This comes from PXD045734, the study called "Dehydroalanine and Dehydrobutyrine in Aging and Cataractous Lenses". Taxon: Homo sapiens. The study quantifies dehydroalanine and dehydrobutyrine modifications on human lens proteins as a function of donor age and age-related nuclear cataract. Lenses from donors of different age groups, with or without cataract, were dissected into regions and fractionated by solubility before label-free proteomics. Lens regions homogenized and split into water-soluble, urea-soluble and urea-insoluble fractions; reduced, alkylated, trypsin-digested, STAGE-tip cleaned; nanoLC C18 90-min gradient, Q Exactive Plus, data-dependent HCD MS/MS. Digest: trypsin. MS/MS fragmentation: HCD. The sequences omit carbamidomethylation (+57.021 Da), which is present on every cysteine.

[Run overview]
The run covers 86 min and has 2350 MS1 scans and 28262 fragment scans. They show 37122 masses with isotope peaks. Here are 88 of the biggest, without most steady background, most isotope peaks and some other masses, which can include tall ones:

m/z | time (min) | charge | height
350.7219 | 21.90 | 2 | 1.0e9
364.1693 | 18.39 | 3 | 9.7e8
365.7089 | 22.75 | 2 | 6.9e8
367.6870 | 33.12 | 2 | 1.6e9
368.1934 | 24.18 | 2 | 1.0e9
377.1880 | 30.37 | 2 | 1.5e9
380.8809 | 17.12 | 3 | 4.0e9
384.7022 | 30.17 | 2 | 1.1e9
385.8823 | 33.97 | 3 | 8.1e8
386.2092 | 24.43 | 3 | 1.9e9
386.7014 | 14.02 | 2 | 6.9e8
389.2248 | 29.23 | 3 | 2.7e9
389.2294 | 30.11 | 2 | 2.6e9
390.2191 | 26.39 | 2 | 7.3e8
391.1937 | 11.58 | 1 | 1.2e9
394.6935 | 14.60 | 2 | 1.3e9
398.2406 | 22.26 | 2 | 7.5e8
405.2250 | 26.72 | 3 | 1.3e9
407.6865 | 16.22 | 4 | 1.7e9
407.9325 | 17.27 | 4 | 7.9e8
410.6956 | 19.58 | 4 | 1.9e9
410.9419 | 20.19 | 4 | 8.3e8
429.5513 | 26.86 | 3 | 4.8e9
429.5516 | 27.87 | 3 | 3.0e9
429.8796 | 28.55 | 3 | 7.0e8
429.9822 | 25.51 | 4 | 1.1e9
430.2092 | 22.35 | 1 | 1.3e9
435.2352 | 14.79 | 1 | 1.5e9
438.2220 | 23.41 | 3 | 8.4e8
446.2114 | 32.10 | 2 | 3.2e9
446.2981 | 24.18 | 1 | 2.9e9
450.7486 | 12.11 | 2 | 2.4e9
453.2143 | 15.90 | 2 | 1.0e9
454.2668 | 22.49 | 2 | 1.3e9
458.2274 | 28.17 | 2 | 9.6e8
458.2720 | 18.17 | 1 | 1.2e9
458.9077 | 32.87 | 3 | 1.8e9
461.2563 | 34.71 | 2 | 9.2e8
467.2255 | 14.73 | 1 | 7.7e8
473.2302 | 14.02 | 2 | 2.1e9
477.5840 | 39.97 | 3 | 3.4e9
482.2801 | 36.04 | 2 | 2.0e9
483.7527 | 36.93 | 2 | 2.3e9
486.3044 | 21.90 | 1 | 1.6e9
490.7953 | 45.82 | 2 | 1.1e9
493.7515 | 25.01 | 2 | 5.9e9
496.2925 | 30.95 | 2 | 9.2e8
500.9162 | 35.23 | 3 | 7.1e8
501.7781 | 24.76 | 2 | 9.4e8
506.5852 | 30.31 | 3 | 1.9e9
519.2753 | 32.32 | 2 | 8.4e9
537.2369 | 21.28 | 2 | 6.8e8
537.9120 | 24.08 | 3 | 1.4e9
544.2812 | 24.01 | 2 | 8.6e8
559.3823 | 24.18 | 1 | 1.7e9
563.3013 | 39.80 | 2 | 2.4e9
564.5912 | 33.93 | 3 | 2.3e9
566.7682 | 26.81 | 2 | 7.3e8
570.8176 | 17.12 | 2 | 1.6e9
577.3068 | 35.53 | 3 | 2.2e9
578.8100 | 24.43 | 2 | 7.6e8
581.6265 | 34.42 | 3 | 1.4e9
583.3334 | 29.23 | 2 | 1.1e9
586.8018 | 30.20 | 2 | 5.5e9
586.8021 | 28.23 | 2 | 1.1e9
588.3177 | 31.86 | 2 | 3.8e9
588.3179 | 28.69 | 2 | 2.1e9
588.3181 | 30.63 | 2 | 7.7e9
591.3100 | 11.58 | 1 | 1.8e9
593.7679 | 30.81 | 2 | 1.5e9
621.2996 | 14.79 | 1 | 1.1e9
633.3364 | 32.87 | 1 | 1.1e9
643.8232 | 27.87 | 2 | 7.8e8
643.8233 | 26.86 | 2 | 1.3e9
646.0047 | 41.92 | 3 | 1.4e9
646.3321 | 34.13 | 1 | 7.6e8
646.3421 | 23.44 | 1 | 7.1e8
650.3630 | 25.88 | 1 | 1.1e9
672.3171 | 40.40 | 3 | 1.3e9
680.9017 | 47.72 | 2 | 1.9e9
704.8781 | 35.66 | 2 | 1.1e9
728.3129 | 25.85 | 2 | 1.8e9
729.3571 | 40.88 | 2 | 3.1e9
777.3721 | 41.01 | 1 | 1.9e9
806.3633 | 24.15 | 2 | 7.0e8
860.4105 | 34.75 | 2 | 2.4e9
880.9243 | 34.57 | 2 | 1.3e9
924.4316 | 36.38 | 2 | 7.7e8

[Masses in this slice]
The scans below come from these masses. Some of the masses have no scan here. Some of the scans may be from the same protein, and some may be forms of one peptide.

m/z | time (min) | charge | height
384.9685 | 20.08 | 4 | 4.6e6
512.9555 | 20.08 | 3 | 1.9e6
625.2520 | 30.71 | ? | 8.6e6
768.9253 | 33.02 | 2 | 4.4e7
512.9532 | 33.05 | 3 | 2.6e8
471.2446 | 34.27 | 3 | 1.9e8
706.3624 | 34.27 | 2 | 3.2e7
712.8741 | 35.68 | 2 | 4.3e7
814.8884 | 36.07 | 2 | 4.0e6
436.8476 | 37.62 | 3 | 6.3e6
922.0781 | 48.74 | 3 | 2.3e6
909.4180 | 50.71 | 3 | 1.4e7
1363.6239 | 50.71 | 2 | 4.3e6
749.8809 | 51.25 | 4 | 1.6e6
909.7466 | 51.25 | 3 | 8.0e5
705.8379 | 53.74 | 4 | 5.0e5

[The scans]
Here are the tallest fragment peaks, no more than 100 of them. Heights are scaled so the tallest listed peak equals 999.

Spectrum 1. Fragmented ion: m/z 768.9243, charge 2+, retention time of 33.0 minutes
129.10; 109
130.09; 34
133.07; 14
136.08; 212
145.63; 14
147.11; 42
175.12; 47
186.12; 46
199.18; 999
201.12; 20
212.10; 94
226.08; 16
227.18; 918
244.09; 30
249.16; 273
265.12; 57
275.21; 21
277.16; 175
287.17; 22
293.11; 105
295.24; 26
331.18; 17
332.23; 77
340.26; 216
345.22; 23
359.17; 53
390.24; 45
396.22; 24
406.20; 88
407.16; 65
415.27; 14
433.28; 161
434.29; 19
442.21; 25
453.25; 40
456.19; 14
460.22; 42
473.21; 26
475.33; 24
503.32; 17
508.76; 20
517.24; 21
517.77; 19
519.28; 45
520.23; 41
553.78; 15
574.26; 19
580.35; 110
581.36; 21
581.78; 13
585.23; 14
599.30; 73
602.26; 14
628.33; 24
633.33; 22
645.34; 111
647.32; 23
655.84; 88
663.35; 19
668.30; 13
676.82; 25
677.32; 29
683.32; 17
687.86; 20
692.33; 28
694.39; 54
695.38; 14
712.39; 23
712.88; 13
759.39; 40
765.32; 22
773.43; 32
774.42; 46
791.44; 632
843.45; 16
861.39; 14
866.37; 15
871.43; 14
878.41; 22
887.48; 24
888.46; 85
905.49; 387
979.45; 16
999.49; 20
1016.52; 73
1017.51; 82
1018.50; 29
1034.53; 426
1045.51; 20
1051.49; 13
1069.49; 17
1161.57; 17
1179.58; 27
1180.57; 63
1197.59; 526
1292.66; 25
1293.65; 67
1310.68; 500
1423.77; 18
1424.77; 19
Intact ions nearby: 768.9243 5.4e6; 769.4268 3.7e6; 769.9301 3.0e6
Proposed peptide: IILYENPNFTGKK
Posterior probability: 0.99
Protein: Beta-crystallin B2 (CRYBB2, P43320)
Fragment assignments:
- 147.11: y1
- 275.21: y2
- 332.23: y3
- 433.28: y4
- 580.35: y5
- 694.39: y6
- 791.44: y7
- 396.22: y7(2+)
- 905.49: y8
- 453.25: y8(2+)
- 1034.53: y9
- 517.77: y9(2+)
- 1197.59: y10
- 599.30: y10(2+)
- 1310.68: y11
- 655.84: y11(2+)
- 1423.77: y12
- 227.18: b2
- 340.26: b3
- 503.32: b4
- 129.10: y1-H2O
- 130.09: y1-NH3
- 415.27: y4-H2O
- 773.43: y7-H2O
- 774.42: y7-NH3
- 887.48: y8-H2O
- 888.46: y8-NH3
- 1016.52: y9-H2O
- 1017.51: y9-NH3
- 508.76: y9-H2O(2+)
- 1179.58: y10-H2O
- 1180.57: y10-NH3
- 1292.66: y11-H2O
- 1293.65: y11-NH3
- 647.32: y11-NH3(2+)
- 199.18: a2
- 475.33: a4
- 186.12: int GK
- 212.10: int NP
- 226.08: int EN-H2O
- 244.09: int EN
- 249.16: int LY-CO
- 265.12: int YE-CO
- 277.16: int LY
- 287.17: int TGK
- 293.11: int YE
- 359.17: int PNF
- 390.24: int ILY
- 406.20: int LYE
- 407.16: int YEN
- 460.22: int PNFT
- 473.21: int NPNF
- 517.24: int PNFTG
- 519.28: int ILYE
- 645.34: int PNFTGK
- 136.08: imm. Y
- 1424.77: y12+i

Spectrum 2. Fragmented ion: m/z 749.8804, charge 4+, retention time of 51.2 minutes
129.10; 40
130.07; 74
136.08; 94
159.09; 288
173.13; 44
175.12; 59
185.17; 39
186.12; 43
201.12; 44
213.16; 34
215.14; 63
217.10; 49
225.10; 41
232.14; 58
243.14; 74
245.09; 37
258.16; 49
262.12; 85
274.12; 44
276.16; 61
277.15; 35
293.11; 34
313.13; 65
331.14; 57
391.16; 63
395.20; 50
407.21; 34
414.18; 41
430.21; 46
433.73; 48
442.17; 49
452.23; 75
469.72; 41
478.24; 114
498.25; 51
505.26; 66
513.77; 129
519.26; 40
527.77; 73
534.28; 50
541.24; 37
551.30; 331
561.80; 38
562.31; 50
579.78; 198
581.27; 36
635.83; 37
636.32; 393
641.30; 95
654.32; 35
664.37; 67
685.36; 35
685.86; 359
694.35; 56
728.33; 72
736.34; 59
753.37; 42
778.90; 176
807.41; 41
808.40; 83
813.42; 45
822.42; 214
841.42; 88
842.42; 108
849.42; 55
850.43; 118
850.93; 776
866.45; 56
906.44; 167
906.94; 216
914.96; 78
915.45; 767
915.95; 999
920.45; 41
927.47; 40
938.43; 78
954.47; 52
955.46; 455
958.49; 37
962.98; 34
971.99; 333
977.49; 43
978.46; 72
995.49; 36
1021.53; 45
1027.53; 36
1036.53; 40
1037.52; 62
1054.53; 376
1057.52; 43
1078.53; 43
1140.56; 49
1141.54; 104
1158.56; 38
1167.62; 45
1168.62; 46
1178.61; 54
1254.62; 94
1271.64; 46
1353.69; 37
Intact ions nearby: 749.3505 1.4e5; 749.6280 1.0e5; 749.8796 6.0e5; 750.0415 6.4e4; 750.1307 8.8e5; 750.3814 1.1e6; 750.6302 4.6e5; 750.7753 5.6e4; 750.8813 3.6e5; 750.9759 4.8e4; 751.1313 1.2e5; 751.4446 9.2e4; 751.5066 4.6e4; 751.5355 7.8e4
Proposed peptide: FNEIHSLNVLEGSWVLYELSN[Deamidated]YRGR
Posterior probability: 0.99
Protein: Gamma-crystallin D (CRYGD, P07320)
Fragment assignments:
- 175.12: y1
- 232.14: y2
- 551.30: y4
- 276.16: y4(2+)
- 753.37: y6
- 866.45: y7
- 433.73: y7(2+)
- 995.49: y8
- 498.25: y8(2+)
- 1158.56: y9
- 579.78: y9(2+)
- 1271.64: y10
- 636.32: y10(2+)
- 685.86: y11(2+)
- 778.90: y12(2+)
- 822.42: y13(2+)
- 850.93: y14(2+)
- 915.45: y15(2+)
- 971.99: y16(2+)
- 1078.53: y18(2+)
- 1178.61: y20(2+)
- 262.12: b2
- 391.16: b3
- 641.30: b5
- 728.33: b6
- 841.42: b7
- 955.46: b8
- 478.24: b8(2+)
- 1054.53: b9
- 527.77: b9(2+)
- 1167.62: b10
- 1353.69: b12
- 534.28: y4-NH3
- 736.34: y6-NH3
- 849.42: y7-NH3
- 977.49: y8-H2O
- 978.46: y8-NH3
- 1140.56: y9-H2O
- 1141.54: y9-NH3
- 1254.62: y10-NH3
- 842.42: y14-NH3(2+)
- 906.44: y15-H2O(2+)
- 906.94: y15-NH3(2+)
- 962.98: y16-H2O(2+)
- 245.09: b2-NH3
- 938.43: b8-NH3
- 469.72: b8-NH3(2+)
- 1036.53: b9-H2O
- 1037.52: b9-NH3
- 519.26: b9-NH3(2+)
- 1057.52: b18-NH3(2+)
- 813.42: a7
- 927.47: a8
- 173.13: int SL-CO
- 185.17: int VL-CO
- 201.12: int SL
- 213.16: int VL
- 215.14: int EI-CO
- 225.10: int HS
- 243.14: int EI
- 274.12: int SW
- 277.15: int LY
- 293.11: int YE
- 313.13: int GSW-H2O
- 331.14: int GSW
- 430.21: int GSWV
- 452.23: int HSLN
- 562.31: int WVLY
- 136.08: imm. Y
- 159.09: imm. W
- 915.95: y15(2+)+i
- 1168.62: b10+i

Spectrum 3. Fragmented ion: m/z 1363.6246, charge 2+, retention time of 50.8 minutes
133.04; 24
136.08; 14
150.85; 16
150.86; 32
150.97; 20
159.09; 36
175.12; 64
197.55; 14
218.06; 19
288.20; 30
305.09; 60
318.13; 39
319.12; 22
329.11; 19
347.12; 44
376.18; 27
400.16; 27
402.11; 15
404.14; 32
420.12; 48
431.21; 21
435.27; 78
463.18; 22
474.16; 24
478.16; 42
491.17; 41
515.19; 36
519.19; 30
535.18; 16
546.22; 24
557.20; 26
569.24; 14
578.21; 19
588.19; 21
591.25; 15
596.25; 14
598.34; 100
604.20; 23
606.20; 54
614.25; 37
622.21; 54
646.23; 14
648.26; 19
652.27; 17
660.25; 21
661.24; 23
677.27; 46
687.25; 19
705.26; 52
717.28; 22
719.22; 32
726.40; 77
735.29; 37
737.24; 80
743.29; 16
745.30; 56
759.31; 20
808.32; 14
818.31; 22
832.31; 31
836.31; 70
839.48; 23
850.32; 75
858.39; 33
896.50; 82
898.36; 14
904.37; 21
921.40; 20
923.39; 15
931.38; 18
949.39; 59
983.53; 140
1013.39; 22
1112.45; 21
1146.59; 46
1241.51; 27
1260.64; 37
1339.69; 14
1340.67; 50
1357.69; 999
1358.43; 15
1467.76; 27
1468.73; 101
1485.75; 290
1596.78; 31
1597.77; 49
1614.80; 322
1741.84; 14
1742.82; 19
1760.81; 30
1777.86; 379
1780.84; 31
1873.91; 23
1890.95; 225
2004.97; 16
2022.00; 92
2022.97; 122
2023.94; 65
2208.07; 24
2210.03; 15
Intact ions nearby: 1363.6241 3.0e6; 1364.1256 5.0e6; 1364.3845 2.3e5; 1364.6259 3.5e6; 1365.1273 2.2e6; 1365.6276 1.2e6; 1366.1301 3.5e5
Proposed peptide: VDSGCWMLYEQPNYSGLQYFLR
Posterior probability: 0.99
Protein: Gamma-crystallin D (CRYGD, P07320)
Fragment assignments:
- 175.12: y1
- 288.20: y2
- 435.27: y3
- 598.34: y4
- 726.40: y5
- 839.48: y6
- 896.50: y7
- 983.53: y8
- 1146.59: y9
- 1260.64: y10
- 1357.69: y11
- 1485.75: y12
- 1614.80: y13
- 1777.86: y14
- 1890.95: y15
- 2208.07: y17
- 519.19: b5
- 705.26: b6
- 836.31: b7
- 949.39: b8
- 1112.45: b9
- 1241.51: b10
- 1339.69: y11-H2O
- 1340.67: y11-NH3
- 1468.73: y12-NH3
- 1596.78: y13-H2O
- 1597.77: y13-NH3
- 1760.81: y14-NH3
- 1873.91: y15-NH3
- 2004.97: y16-NH3
- 687.25: b6-H2O
- 931.38: b8-H2O
- 677.27: a6
- 808.32: a7
- 921.40: a8
- 218.06: int GC
- 305.09: int SGC
- 318.13: int WM
- 319.12: int CW-CO
- 347.12: int CW
- 404.14: int GCW
- 420.12: int DSGC
- 431.21: int WML
- 478.16: int CWM
- 491.17: int SGCW
- 535.18: int GCWM
- 591.25: int CWML
- 133.04: imm. C(cam)
- 136.08: imm. Y
- 159.09: imm. W

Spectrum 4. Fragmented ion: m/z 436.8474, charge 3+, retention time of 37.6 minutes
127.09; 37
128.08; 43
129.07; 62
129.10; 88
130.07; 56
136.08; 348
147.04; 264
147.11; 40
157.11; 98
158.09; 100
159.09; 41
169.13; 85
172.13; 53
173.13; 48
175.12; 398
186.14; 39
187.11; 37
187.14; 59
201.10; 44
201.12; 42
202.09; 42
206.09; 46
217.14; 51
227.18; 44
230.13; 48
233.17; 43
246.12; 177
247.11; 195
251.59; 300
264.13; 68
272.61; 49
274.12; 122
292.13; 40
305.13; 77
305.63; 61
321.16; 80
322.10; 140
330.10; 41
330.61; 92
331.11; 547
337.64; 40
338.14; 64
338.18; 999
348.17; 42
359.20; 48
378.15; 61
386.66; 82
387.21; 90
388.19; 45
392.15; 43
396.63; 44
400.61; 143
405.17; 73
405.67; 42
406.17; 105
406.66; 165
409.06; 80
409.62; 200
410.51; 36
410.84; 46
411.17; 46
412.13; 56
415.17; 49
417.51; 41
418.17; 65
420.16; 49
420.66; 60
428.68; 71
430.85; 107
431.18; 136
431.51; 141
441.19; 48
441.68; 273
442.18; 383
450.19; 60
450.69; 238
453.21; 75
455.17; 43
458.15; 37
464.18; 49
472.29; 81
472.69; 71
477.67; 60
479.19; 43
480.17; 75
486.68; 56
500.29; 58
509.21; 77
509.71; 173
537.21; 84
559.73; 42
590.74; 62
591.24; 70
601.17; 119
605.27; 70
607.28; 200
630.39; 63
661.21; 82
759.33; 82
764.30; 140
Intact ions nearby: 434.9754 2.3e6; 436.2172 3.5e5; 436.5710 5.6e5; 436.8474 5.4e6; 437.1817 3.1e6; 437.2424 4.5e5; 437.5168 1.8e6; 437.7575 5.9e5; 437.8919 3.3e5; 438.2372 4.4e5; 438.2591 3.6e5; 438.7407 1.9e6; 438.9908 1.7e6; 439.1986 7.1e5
Proposed peptide: QYLLMPGDYR and an iron(III) ion in place of three protons (+52.911 Da), position not fixed by the fragments
Posterior probability: 0.90
Protein: Gamma-crystallin D (CRYGD, P07320)
Fragment assignments:
- 175.12: y1
- 338.18: y2
- 330.61: y5(2+)
- 509.21: y8(2+)
- 590.74: y9(2+)
- 292.13: b2
- 157.11: y1-H2O
- 158.09: y1-NH3
- 321.16: y2-NH3
- 274.12: b2-H2O
- 387.21: b3-H2O
- 388.19: b3-NH3
- 500.29: b4-H2O
- 264.13: a2
- 430.85: precursor-H2O(3+)
- 431.18: precursor-NH3(3+)
- 136.08: imm. Y
- 431.51: precursor-NH3(3+)+i
- 591.24: y9(2+)+i

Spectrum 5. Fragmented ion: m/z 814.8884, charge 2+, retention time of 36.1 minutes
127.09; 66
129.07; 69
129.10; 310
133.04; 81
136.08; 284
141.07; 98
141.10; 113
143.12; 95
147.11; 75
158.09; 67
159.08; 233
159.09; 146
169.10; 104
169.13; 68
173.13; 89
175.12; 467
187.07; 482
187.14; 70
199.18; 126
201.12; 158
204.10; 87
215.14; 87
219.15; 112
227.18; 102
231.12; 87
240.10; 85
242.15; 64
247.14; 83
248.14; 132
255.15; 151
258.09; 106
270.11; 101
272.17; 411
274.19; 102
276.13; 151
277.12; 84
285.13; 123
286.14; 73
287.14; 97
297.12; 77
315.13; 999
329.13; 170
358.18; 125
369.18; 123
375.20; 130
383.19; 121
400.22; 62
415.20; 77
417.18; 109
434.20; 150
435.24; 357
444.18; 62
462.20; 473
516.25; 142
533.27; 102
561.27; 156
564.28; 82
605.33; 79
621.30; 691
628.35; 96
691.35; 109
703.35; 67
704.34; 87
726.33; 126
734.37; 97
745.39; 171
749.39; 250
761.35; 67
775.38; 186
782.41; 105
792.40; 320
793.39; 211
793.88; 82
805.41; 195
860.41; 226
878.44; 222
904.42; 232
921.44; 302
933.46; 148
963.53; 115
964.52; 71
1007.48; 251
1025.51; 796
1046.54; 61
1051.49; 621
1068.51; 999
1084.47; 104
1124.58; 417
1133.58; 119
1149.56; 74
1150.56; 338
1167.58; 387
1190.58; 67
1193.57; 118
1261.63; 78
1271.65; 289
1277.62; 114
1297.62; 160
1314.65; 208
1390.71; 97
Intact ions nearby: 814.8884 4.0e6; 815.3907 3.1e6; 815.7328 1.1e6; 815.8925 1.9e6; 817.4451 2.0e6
Proposed peptide: GEQFVFEK[Carbamyl]GEYPR
Posterior probability: 0.90
Protein: Beta-crystallin B2 (CRYBB2, P43320)
Fragment assignments:
- 175.12: y1
- 272.17: y2
- 435.24: y3
- 564.28: y4
- 621.30: y5
- 792.40: y6
- 921.44: y7
- 1068.51: y8
- 1167.58: y9
- 1314.65: y10
- 187.07: b2
- 315.13: b3
- 462.20: b4
- 561.27: b5
- 158.09: y1-NH3
- 255.15: y2-NH3
- 775.38: y6-NH3
- 904.42: y7-NH3
- 1051.49: y8-NH3
- 1149.56: y9-H2O
- 1150.56: y9-NH3
- 1297.62: y10-NH3
- 297.12: b3-H2O
- 159.08: a2
- 287.14: a3
- 434.20: a4
- 533.27: a5
- 219.15: int FV-CO
- 247.14: int FV
- 248.14: int QF-CO
- 276.13: int QF
- 277.12: int FE
- 358.18: int EK[Carbamyl]G
- 136.08: imm. Y

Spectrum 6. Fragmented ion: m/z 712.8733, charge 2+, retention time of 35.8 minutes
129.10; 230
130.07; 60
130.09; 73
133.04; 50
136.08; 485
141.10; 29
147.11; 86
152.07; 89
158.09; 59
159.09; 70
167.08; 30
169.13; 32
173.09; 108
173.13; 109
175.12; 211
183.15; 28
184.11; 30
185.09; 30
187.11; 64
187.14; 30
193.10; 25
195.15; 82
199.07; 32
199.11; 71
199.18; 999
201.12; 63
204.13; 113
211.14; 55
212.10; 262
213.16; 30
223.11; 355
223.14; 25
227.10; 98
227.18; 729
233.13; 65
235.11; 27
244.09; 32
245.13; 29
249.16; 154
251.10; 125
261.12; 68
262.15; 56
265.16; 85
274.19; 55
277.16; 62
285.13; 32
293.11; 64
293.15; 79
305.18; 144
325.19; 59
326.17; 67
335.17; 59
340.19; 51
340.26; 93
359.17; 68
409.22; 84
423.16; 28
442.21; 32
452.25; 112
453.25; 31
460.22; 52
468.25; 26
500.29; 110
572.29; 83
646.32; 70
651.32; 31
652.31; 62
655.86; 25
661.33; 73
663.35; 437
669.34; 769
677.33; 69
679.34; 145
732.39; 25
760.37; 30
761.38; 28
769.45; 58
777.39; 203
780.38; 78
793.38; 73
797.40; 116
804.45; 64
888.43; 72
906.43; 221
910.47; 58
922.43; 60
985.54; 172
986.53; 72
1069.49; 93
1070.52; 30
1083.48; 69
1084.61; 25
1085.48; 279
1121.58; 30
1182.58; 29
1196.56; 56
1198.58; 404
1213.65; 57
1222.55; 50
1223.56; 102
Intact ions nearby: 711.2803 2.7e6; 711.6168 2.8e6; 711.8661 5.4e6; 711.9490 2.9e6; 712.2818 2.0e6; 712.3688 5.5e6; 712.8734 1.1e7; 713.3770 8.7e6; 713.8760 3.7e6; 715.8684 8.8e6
Proposed peptide: unassigned

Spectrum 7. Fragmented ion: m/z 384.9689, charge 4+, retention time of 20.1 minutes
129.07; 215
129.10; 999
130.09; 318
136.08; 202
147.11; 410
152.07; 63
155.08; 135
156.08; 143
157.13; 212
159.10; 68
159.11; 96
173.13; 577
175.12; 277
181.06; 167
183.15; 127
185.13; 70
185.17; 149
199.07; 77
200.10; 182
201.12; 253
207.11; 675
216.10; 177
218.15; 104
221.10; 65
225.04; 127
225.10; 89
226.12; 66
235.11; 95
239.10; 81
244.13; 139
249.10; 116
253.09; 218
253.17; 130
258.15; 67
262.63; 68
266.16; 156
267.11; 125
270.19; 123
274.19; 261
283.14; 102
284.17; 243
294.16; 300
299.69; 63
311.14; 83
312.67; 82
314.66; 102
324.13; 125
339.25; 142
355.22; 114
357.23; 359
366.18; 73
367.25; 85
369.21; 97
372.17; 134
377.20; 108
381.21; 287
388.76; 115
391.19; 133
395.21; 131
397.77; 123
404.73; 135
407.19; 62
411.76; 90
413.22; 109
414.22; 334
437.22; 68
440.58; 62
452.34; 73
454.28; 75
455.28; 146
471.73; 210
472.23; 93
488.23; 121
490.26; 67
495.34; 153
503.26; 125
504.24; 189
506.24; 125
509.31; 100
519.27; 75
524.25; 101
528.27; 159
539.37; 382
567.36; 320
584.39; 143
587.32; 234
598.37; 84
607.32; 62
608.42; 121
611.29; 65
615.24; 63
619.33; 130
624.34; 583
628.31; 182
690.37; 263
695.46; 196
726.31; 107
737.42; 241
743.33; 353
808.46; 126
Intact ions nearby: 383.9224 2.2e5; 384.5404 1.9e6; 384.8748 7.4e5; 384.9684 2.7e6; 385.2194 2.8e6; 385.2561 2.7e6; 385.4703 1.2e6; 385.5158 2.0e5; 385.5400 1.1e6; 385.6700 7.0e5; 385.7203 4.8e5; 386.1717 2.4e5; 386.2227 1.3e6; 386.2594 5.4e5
Proposed peptide: SLRPIKVDSQEHK
Posterior probability: 0.99
Protein: Beta-crystallin B2 (CRYBB2, P43320)
Fragment assignments:
- 147.11: y1
- 284.17: y2
- 413.22: y3
- 207.11: y3(2+)
- 628.31: y5
- 314.66: y5(2+)
- 743.33: y6
- 372.17: y6(2+)
- 201.12: b2
- 357.23: b3
- 454.28: b4
- 567.36: b5
- 695.46: b6
- 397.77: b7(2+)
- 455.28: b8(2+)
- 129.10: y1-H2O
- 130.09: y1-NH3
- 266.16: y2-H2O
- 395.21: y3-H2O
- 524.25: y4-NH3
- 262.63: y4-NH3(2+)
- 611.29: y5-NH3
- 726.31: y6-NH3
- 388.76: b7-H2O(2+)
- 173.13: a2
- 539.37: a5
- 367.25: int LRP
- 495.34: int RPIK

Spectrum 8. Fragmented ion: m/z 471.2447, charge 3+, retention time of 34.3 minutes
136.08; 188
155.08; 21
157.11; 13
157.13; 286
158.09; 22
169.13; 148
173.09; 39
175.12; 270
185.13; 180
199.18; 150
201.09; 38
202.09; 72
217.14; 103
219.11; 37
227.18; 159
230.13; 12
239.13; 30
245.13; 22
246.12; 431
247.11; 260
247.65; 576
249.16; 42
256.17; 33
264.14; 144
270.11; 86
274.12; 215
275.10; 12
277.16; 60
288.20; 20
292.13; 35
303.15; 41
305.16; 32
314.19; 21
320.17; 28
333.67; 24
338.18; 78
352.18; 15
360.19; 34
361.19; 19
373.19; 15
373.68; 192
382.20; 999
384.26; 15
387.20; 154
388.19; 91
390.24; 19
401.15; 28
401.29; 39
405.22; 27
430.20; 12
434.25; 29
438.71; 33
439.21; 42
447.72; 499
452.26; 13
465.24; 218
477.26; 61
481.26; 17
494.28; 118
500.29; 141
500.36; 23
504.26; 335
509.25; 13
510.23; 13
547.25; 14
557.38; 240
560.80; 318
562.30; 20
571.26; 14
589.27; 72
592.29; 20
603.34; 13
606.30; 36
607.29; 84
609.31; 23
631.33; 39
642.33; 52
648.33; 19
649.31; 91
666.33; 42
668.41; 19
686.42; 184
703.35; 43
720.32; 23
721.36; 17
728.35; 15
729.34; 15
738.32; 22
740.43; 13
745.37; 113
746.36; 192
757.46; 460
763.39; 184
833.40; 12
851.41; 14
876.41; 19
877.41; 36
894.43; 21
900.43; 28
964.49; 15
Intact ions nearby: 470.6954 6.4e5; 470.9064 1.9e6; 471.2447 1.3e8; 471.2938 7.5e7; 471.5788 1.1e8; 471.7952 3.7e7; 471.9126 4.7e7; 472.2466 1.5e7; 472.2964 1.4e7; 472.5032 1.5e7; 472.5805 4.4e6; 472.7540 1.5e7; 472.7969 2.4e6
Relative to scan 4, the neutral mass is about 103.19 Da heavier. Shared peaks include that scan's b2 and y1. Shifted by that mass, divided by the ion's charge: that scan's y5(2+) to 382.20 (y6(2+) here), y8(2+) to 560.80 (y9(2+) here), y9(2+) to 642.33 (y10(2+) here).
Proposed peptide: QYLLMPGDYRR
Posterior probability: 0.99
Protein: Gamma-crystallin D (CRYGD, P07320)
Fragment assignments:
- 175.12: y1
- 494.28: y3
- 247.65: y3(2+)
- 609.31: y4
- 305.16: y4(2+)
- 666.33: y5
- 333.67: y5(2+)
- 763.39: y6
- 382.20: y6(2+)
- 894.43: y7
- 447.72: y7(2+)
- 504.26: y8(2+)
- 560.80: y9(2+)
- 642.33: y10(2+)
- 292.13: b2
- 405.22: b3
- 157.11: y1-H2O
- 158.09: y1-NH3
- 314.19: y2-NH3
- 477.26: y3-NH3
- 239.13: y3-NH3(2+)
- 592.29: y4-NH3
- 648.33: y5-H2O
- 649.31: y5-NH3
- 745.37: y6-H2O
- 746.36: y6-NH3
- 373.19: y6-H2O(2+)
- 373.68: y6-NH3(2+)
- 876.41: y7-H2O
- 877.41: y7-NH3
- 438.71: y7-H2O(2+)
- 439.21: y7-NH3(2+)
- 274.12: b2-H2O
- 387.20: b3-H2O
- 388.19: b3-NH3
- 500.29: b4-H2O
- 631.33: b5-H2O
- 900.43: b8-H2O
- 264.14: a2
- 465.24: precursor-H2O(3+)
- 155.08: int PG
- 199.18: int LL-CO
- 217.14: int LM-CO
- 227.18: int LL
- 245.13: int LM
- 249.16: int YL-CO
- 270.11: int PGD
- 277.16: int YL
- 320.17: int YR
- 390.24: int YLL
- 401.15: int MPGD
- 589.27: int PGDYR
- 136.08: imm. Y

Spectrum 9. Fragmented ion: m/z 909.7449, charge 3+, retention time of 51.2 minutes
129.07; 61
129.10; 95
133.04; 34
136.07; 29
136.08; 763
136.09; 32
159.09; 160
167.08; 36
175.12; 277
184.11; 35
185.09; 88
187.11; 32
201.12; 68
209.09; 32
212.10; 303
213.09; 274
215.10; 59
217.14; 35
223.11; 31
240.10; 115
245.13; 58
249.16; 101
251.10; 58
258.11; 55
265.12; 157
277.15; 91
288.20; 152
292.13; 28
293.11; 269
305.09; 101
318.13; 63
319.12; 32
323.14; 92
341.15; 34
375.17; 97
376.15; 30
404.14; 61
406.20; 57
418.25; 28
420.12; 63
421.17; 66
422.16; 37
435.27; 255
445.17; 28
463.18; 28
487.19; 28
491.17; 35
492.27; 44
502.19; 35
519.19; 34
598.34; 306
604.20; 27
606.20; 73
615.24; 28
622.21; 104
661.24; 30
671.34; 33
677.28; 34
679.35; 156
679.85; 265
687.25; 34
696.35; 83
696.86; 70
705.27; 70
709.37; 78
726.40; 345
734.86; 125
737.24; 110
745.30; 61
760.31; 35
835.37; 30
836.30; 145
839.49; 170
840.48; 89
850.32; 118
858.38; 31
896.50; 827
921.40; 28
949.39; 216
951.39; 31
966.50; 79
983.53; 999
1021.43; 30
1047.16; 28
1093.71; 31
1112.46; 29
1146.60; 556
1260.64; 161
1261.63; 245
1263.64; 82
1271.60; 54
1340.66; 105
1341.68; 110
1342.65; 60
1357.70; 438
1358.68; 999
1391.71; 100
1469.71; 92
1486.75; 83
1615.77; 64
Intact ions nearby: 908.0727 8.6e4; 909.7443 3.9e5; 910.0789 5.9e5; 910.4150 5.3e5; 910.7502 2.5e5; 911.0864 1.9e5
Relative to scan 3, this peptide measures about 0.98 Da heavier. Recurring here: that scan's y4, y5, y6, y7, y8, y9, y10 and y11. Shifted by that mass: that scan's y13 to 1615.77.
Proposed peptide: VDSGCWMLYEQ[Deamidated]PNYSGLQYFLR
Posterior probability: 0.55
Other candidates: VDSGCWMLYEQPN[Deamidated]YSGLQYFLR 0.45
Protein: Gamma-crystallin D (CRYGD, P07320)
Fragment assignments (best match):
- 175.12: y1
- 288.20: y2
- 435.27: y3
- 598.34: y4
- 726.40: y5
- 839.49: y6
- 896.50: y7
- 983.53: y8
- 492.27: y8(2+)
- 1146.60: y9
- 1260.64: y10
- 1357.70: y11
- 679.35: y11(2+)
- 1615.77: y13
- 215.10: b2
- 519.19: b5
- 705.27: b6
- 836.30: b7
- 949.39: b8
- 1112.46: b9
- 709.37: y5-NH3
- 966.50: y8-NH3
- 1340.66: y11-NH3
- 1469.71: y12-NH3
- 734.86: y12-H2O(2+)
- 341.15: b4-H2O
- 687.25: b6-H2O
- 187.11: a2
- 677.28: a6
- 921.40: a8
- 184.11: int PN-CO
- 212.10: int PN
- 217.14: int ML-CO
- 223.11: int YS-CO
- 245.13: int ML
- 249.16: int LY-CO
- 251.10: int YS
- 265.12: int YE-CO
- 277.15: int LY
- 292.13: int QY
- 293.11: int YE
- 305.09: int SGC
- 318.13: int WM
- 375.17: int PNY
- 404.14: int GCW
- 406.20: int LYE
- 420.12: int DSGC
- 491.17: int SGCW
- 133.04: imm. C(cam)
- 136.08: imm. Y
- 159.09: imm. W

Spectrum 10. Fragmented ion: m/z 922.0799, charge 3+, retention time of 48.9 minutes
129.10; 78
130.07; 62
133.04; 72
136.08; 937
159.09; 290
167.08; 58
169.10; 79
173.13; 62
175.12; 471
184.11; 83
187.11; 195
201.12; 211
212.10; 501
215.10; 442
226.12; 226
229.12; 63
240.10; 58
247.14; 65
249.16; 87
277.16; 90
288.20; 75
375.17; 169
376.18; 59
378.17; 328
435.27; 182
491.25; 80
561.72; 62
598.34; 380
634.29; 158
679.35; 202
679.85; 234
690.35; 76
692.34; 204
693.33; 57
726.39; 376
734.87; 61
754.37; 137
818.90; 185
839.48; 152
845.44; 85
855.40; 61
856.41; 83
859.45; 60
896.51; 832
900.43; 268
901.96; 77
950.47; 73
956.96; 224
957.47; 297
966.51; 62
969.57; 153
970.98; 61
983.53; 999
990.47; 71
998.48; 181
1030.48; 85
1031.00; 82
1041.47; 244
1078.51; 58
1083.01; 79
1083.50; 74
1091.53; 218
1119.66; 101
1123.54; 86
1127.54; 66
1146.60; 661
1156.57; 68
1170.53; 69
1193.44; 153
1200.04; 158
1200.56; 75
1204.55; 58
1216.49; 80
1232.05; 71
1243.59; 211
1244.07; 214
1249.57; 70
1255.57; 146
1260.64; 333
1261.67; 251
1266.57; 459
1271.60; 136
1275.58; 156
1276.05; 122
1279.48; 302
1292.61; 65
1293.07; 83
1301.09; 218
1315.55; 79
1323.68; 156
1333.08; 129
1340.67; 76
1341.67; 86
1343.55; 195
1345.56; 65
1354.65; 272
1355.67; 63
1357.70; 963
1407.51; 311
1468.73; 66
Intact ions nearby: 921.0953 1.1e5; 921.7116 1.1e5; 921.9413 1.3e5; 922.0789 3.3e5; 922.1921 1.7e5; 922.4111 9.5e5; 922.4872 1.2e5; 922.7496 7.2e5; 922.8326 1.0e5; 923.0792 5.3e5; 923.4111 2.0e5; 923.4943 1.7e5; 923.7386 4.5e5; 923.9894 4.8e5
Compared with scan 3, this peptide measures about 37.98 Da heavier. Shared peaks include that scan's y4, y5, y6, y7, y8, y9, y10 and y11. Moved by the same mass: that scan's b10 to 1279.48.
Proposed peptide: VDSGCWM[Oxidation]LYEQPNYSGLQYFLR and a sodium ion in place of a proton (+21.982 Da), position not fixed by the fragments
Posterior probability: 0.85
Other candidates: none of these 0.15
Protein: Gamma-crystallin D (CRYGD, P07320)
Fragment assignments:
- 175.12: y1
- 288.20: y2
- 435.27: y3
- 598.34: y4
- 726.39: y5
- 839.48: y6
- 896.51: y7
- 983.53: y8
- 1146.60: y9
- 1260.64: y10
- 1357.70: y11
- 679.35: y11(2+)
- 818.90: y13(2+)
- 900.43: y14(2+)
- 956.96: y15(2+)
- 1030.48: y16(2+)
- 1123.54: y17(2+)
- 1232.05: y19(2+)
- 1275.58: y20(2+)
- 1333.08: y21(2+)
- 215.10: b2
- 1279.48: b10
- 966.51: y8-NH3
- 1340.67: y11-NH3
- 1468.73: y12-NH3
- 734.87: y12-NH3(2+)
- 1091.53: y17-CH4SO(2+)
- 1266.57: y20-H2O(2+)
- 1301.09: y21-CH4SO(2+)
- 187.11: a2
- 184.11: int PN-CO
- 212.10: int PN
- 226.12: int QP
- 249.16: int LY-CO
- 277.16: int LY
- 375.17: int PNY
- 133.04: imm. C(cam)
- 136.08: imm. Y
- 159.09: imm. W
- 679.85: y11(2+)+i
- 957.47: y15(2+)+i
- 1341.67: y11-NH3+i

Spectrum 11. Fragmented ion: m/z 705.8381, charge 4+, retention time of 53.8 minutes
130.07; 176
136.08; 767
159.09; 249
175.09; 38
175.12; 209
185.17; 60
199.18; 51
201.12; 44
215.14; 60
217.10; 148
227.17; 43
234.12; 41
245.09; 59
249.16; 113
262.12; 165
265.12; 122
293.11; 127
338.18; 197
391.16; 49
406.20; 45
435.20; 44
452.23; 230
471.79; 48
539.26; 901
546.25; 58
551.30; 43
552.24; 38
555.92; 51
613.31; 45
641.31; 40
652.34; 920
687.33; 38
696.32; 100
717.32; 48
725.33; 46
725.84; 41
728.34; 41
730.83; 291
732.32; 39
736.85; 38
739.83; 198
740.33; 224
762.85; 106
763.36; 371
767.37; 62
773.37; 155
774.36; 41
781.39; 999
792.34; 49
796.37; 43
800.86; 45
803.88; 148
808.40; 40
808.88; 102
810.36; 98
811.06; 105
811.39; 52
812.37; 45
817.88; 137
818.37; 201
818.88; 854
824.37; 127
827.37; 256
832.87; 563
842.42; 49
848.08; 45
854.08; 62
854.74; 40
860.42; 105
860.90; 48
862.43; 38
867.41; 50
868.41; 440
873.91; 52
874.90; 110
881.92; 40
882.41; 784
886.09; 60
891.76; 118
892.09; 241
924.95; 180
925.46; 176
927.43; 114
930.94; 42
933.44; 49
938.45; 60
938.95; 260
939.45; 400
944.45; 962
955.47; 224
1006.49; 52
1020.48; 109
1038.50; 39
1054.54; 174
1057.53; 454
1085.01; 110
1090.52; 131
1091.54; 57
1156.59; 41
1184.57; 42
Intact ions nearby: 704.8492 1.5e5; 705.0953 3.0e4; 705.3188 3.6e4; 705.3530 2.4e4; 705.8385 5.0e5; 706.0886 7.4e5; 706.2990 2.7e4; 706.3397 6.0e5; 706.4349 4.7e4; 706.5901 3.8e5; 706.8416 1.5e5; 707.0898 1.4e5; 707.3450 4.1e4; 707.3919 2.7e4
Relative to scan 2, the neutral mass is about 176.17 Da lighter. Recurring here: scan 2's b2, b3, b5, b6, b8, b9 and y1. Moved by the same mass, divided by the ion's charge: that scan's y15(2+) to 827.37 (y13(2+) here), y20(2+) to 1090.52 (y18(2+) here).
Proposed peptide: FNEIHSLNVLEGSWVLYELSNYR plus a calcium ion in place of two protons (+37.947 Da), site not determined
Posterior probability: 0.90
Protein: Gamma-crystallin D (CRYGD, P07320)
Fragment assignments:
- 175.12: y1
- 338.18: y2
- 452.23: y3
- 539.26: y4
- 652.34: y5
- 781.39: y6
- 944.45: y7
- 1057.53: y8
- 1156.59: y9
- 827.37: y13(2+)
- 933.44: y15(2+)
- 1090.52: y18(2+)
- 891.76: y22(3+)
- 262.12: b2
- 391.16: b3
- 641.31: b5
- 728.34: b6
- 955.47: b8
- 1054.54: b9
- 696.32: b12(2+)
- 739.83: b13(2+)
- 832.87: b14(2+)
- 882.41: b15(2+)
- 938.95: b16(2+)
- 1020.48: b17(2+)
- 1085.01: b18(2+)
- 435.20: y3-NH3
- 927.43: y7-NH3
- 818.37: y13-H2O(2+)
- 874.90: y14-H2O(2+)
- 1038.50: y17-NH3(2+)
- 245.09: b2-NH3
- 730.83: b13-H2O(2+)
- 824.37: b14-NH3(2+)
- 234.12: a2
- 613.31: a5
- 201.12: int SL
- 265.12: int YE-CO
- 293.11: int YE
- 406.20: int LYE
- 136.08: imm. Y
- 159.09: imm. W
- 740.33: b13(2+)+i
- 892.09: y22(3+)+i
- 939.45: b16(2+)+i

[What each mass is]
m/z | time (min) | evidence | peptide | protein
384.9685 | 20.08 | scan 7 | SLRPIKVDSQEHK | CRYBB2
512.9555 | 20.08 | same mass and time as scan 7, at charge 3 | SLRPIKVDSQEHK | CRYBB2
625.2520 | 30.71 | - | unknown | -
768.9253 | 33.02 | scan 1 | IILYENPNFTGKK | CRYBB2
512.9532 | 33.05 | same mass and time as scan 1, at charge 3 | IILYENPNFTGKK | CRYBB2
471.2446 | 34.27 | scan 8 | QYLLMPGDYRR | CRYGD
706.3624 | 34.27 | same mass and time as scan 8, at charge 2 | QYLLMPGDYRR | CRYGD
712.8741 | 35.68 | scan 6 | unknown | -
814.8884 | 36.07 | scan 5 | GEQFVFEK[Carbamyl]GEYPR | CRYBB2
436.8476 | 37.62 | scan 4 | QYLLMPGDYR with an iron(III) ion in place of three protons (+52.911 Da); the site is not settled | CRYGD
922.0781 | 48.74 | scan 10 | VDSGCWM[Oxidation]LYEQPNYSGLQYFLR and a sodium ion in place of a proton (+21.982 Da), position not fixed by the fragments | CRYGD
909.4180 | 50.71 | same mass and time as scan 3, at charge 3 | VDSGCWMLYEQPNYSGLQYFLR | CRYGD
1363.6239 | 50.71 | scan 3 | VDSGCWMLYEQPNYSGLQYFLR | CRYGD
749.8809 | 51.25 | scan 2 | FNEIHSLNVLEGSWVLYELSN[Deamidated]YRGR | CRYGD
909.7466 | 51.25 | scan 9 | VDSGCWMLYEQ[Deamidated]PNYSGLQYFLR (site uncertain) | CRYGD
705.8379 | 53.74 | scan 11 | FNEIHSLNVLEGSWVLYELSNYR with a calcium ion in place of two protons (+37.947 Da); the site is not settled | CRYGD

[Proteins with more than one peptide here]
- Scans 1, 5 and 7: 3 peptides of Beta-crystallin B2 (CRYBB2, P43320). These scans cover residues 69-81 and 96-121 of its 205 residues.
- Scans 2, 3, 4, 8, 9, 10 and 11: 5 peptides of Gamma-crystallin D (CRYGD, P07320). These scans cover residues 38-59 and 118-153 of its 174 residues.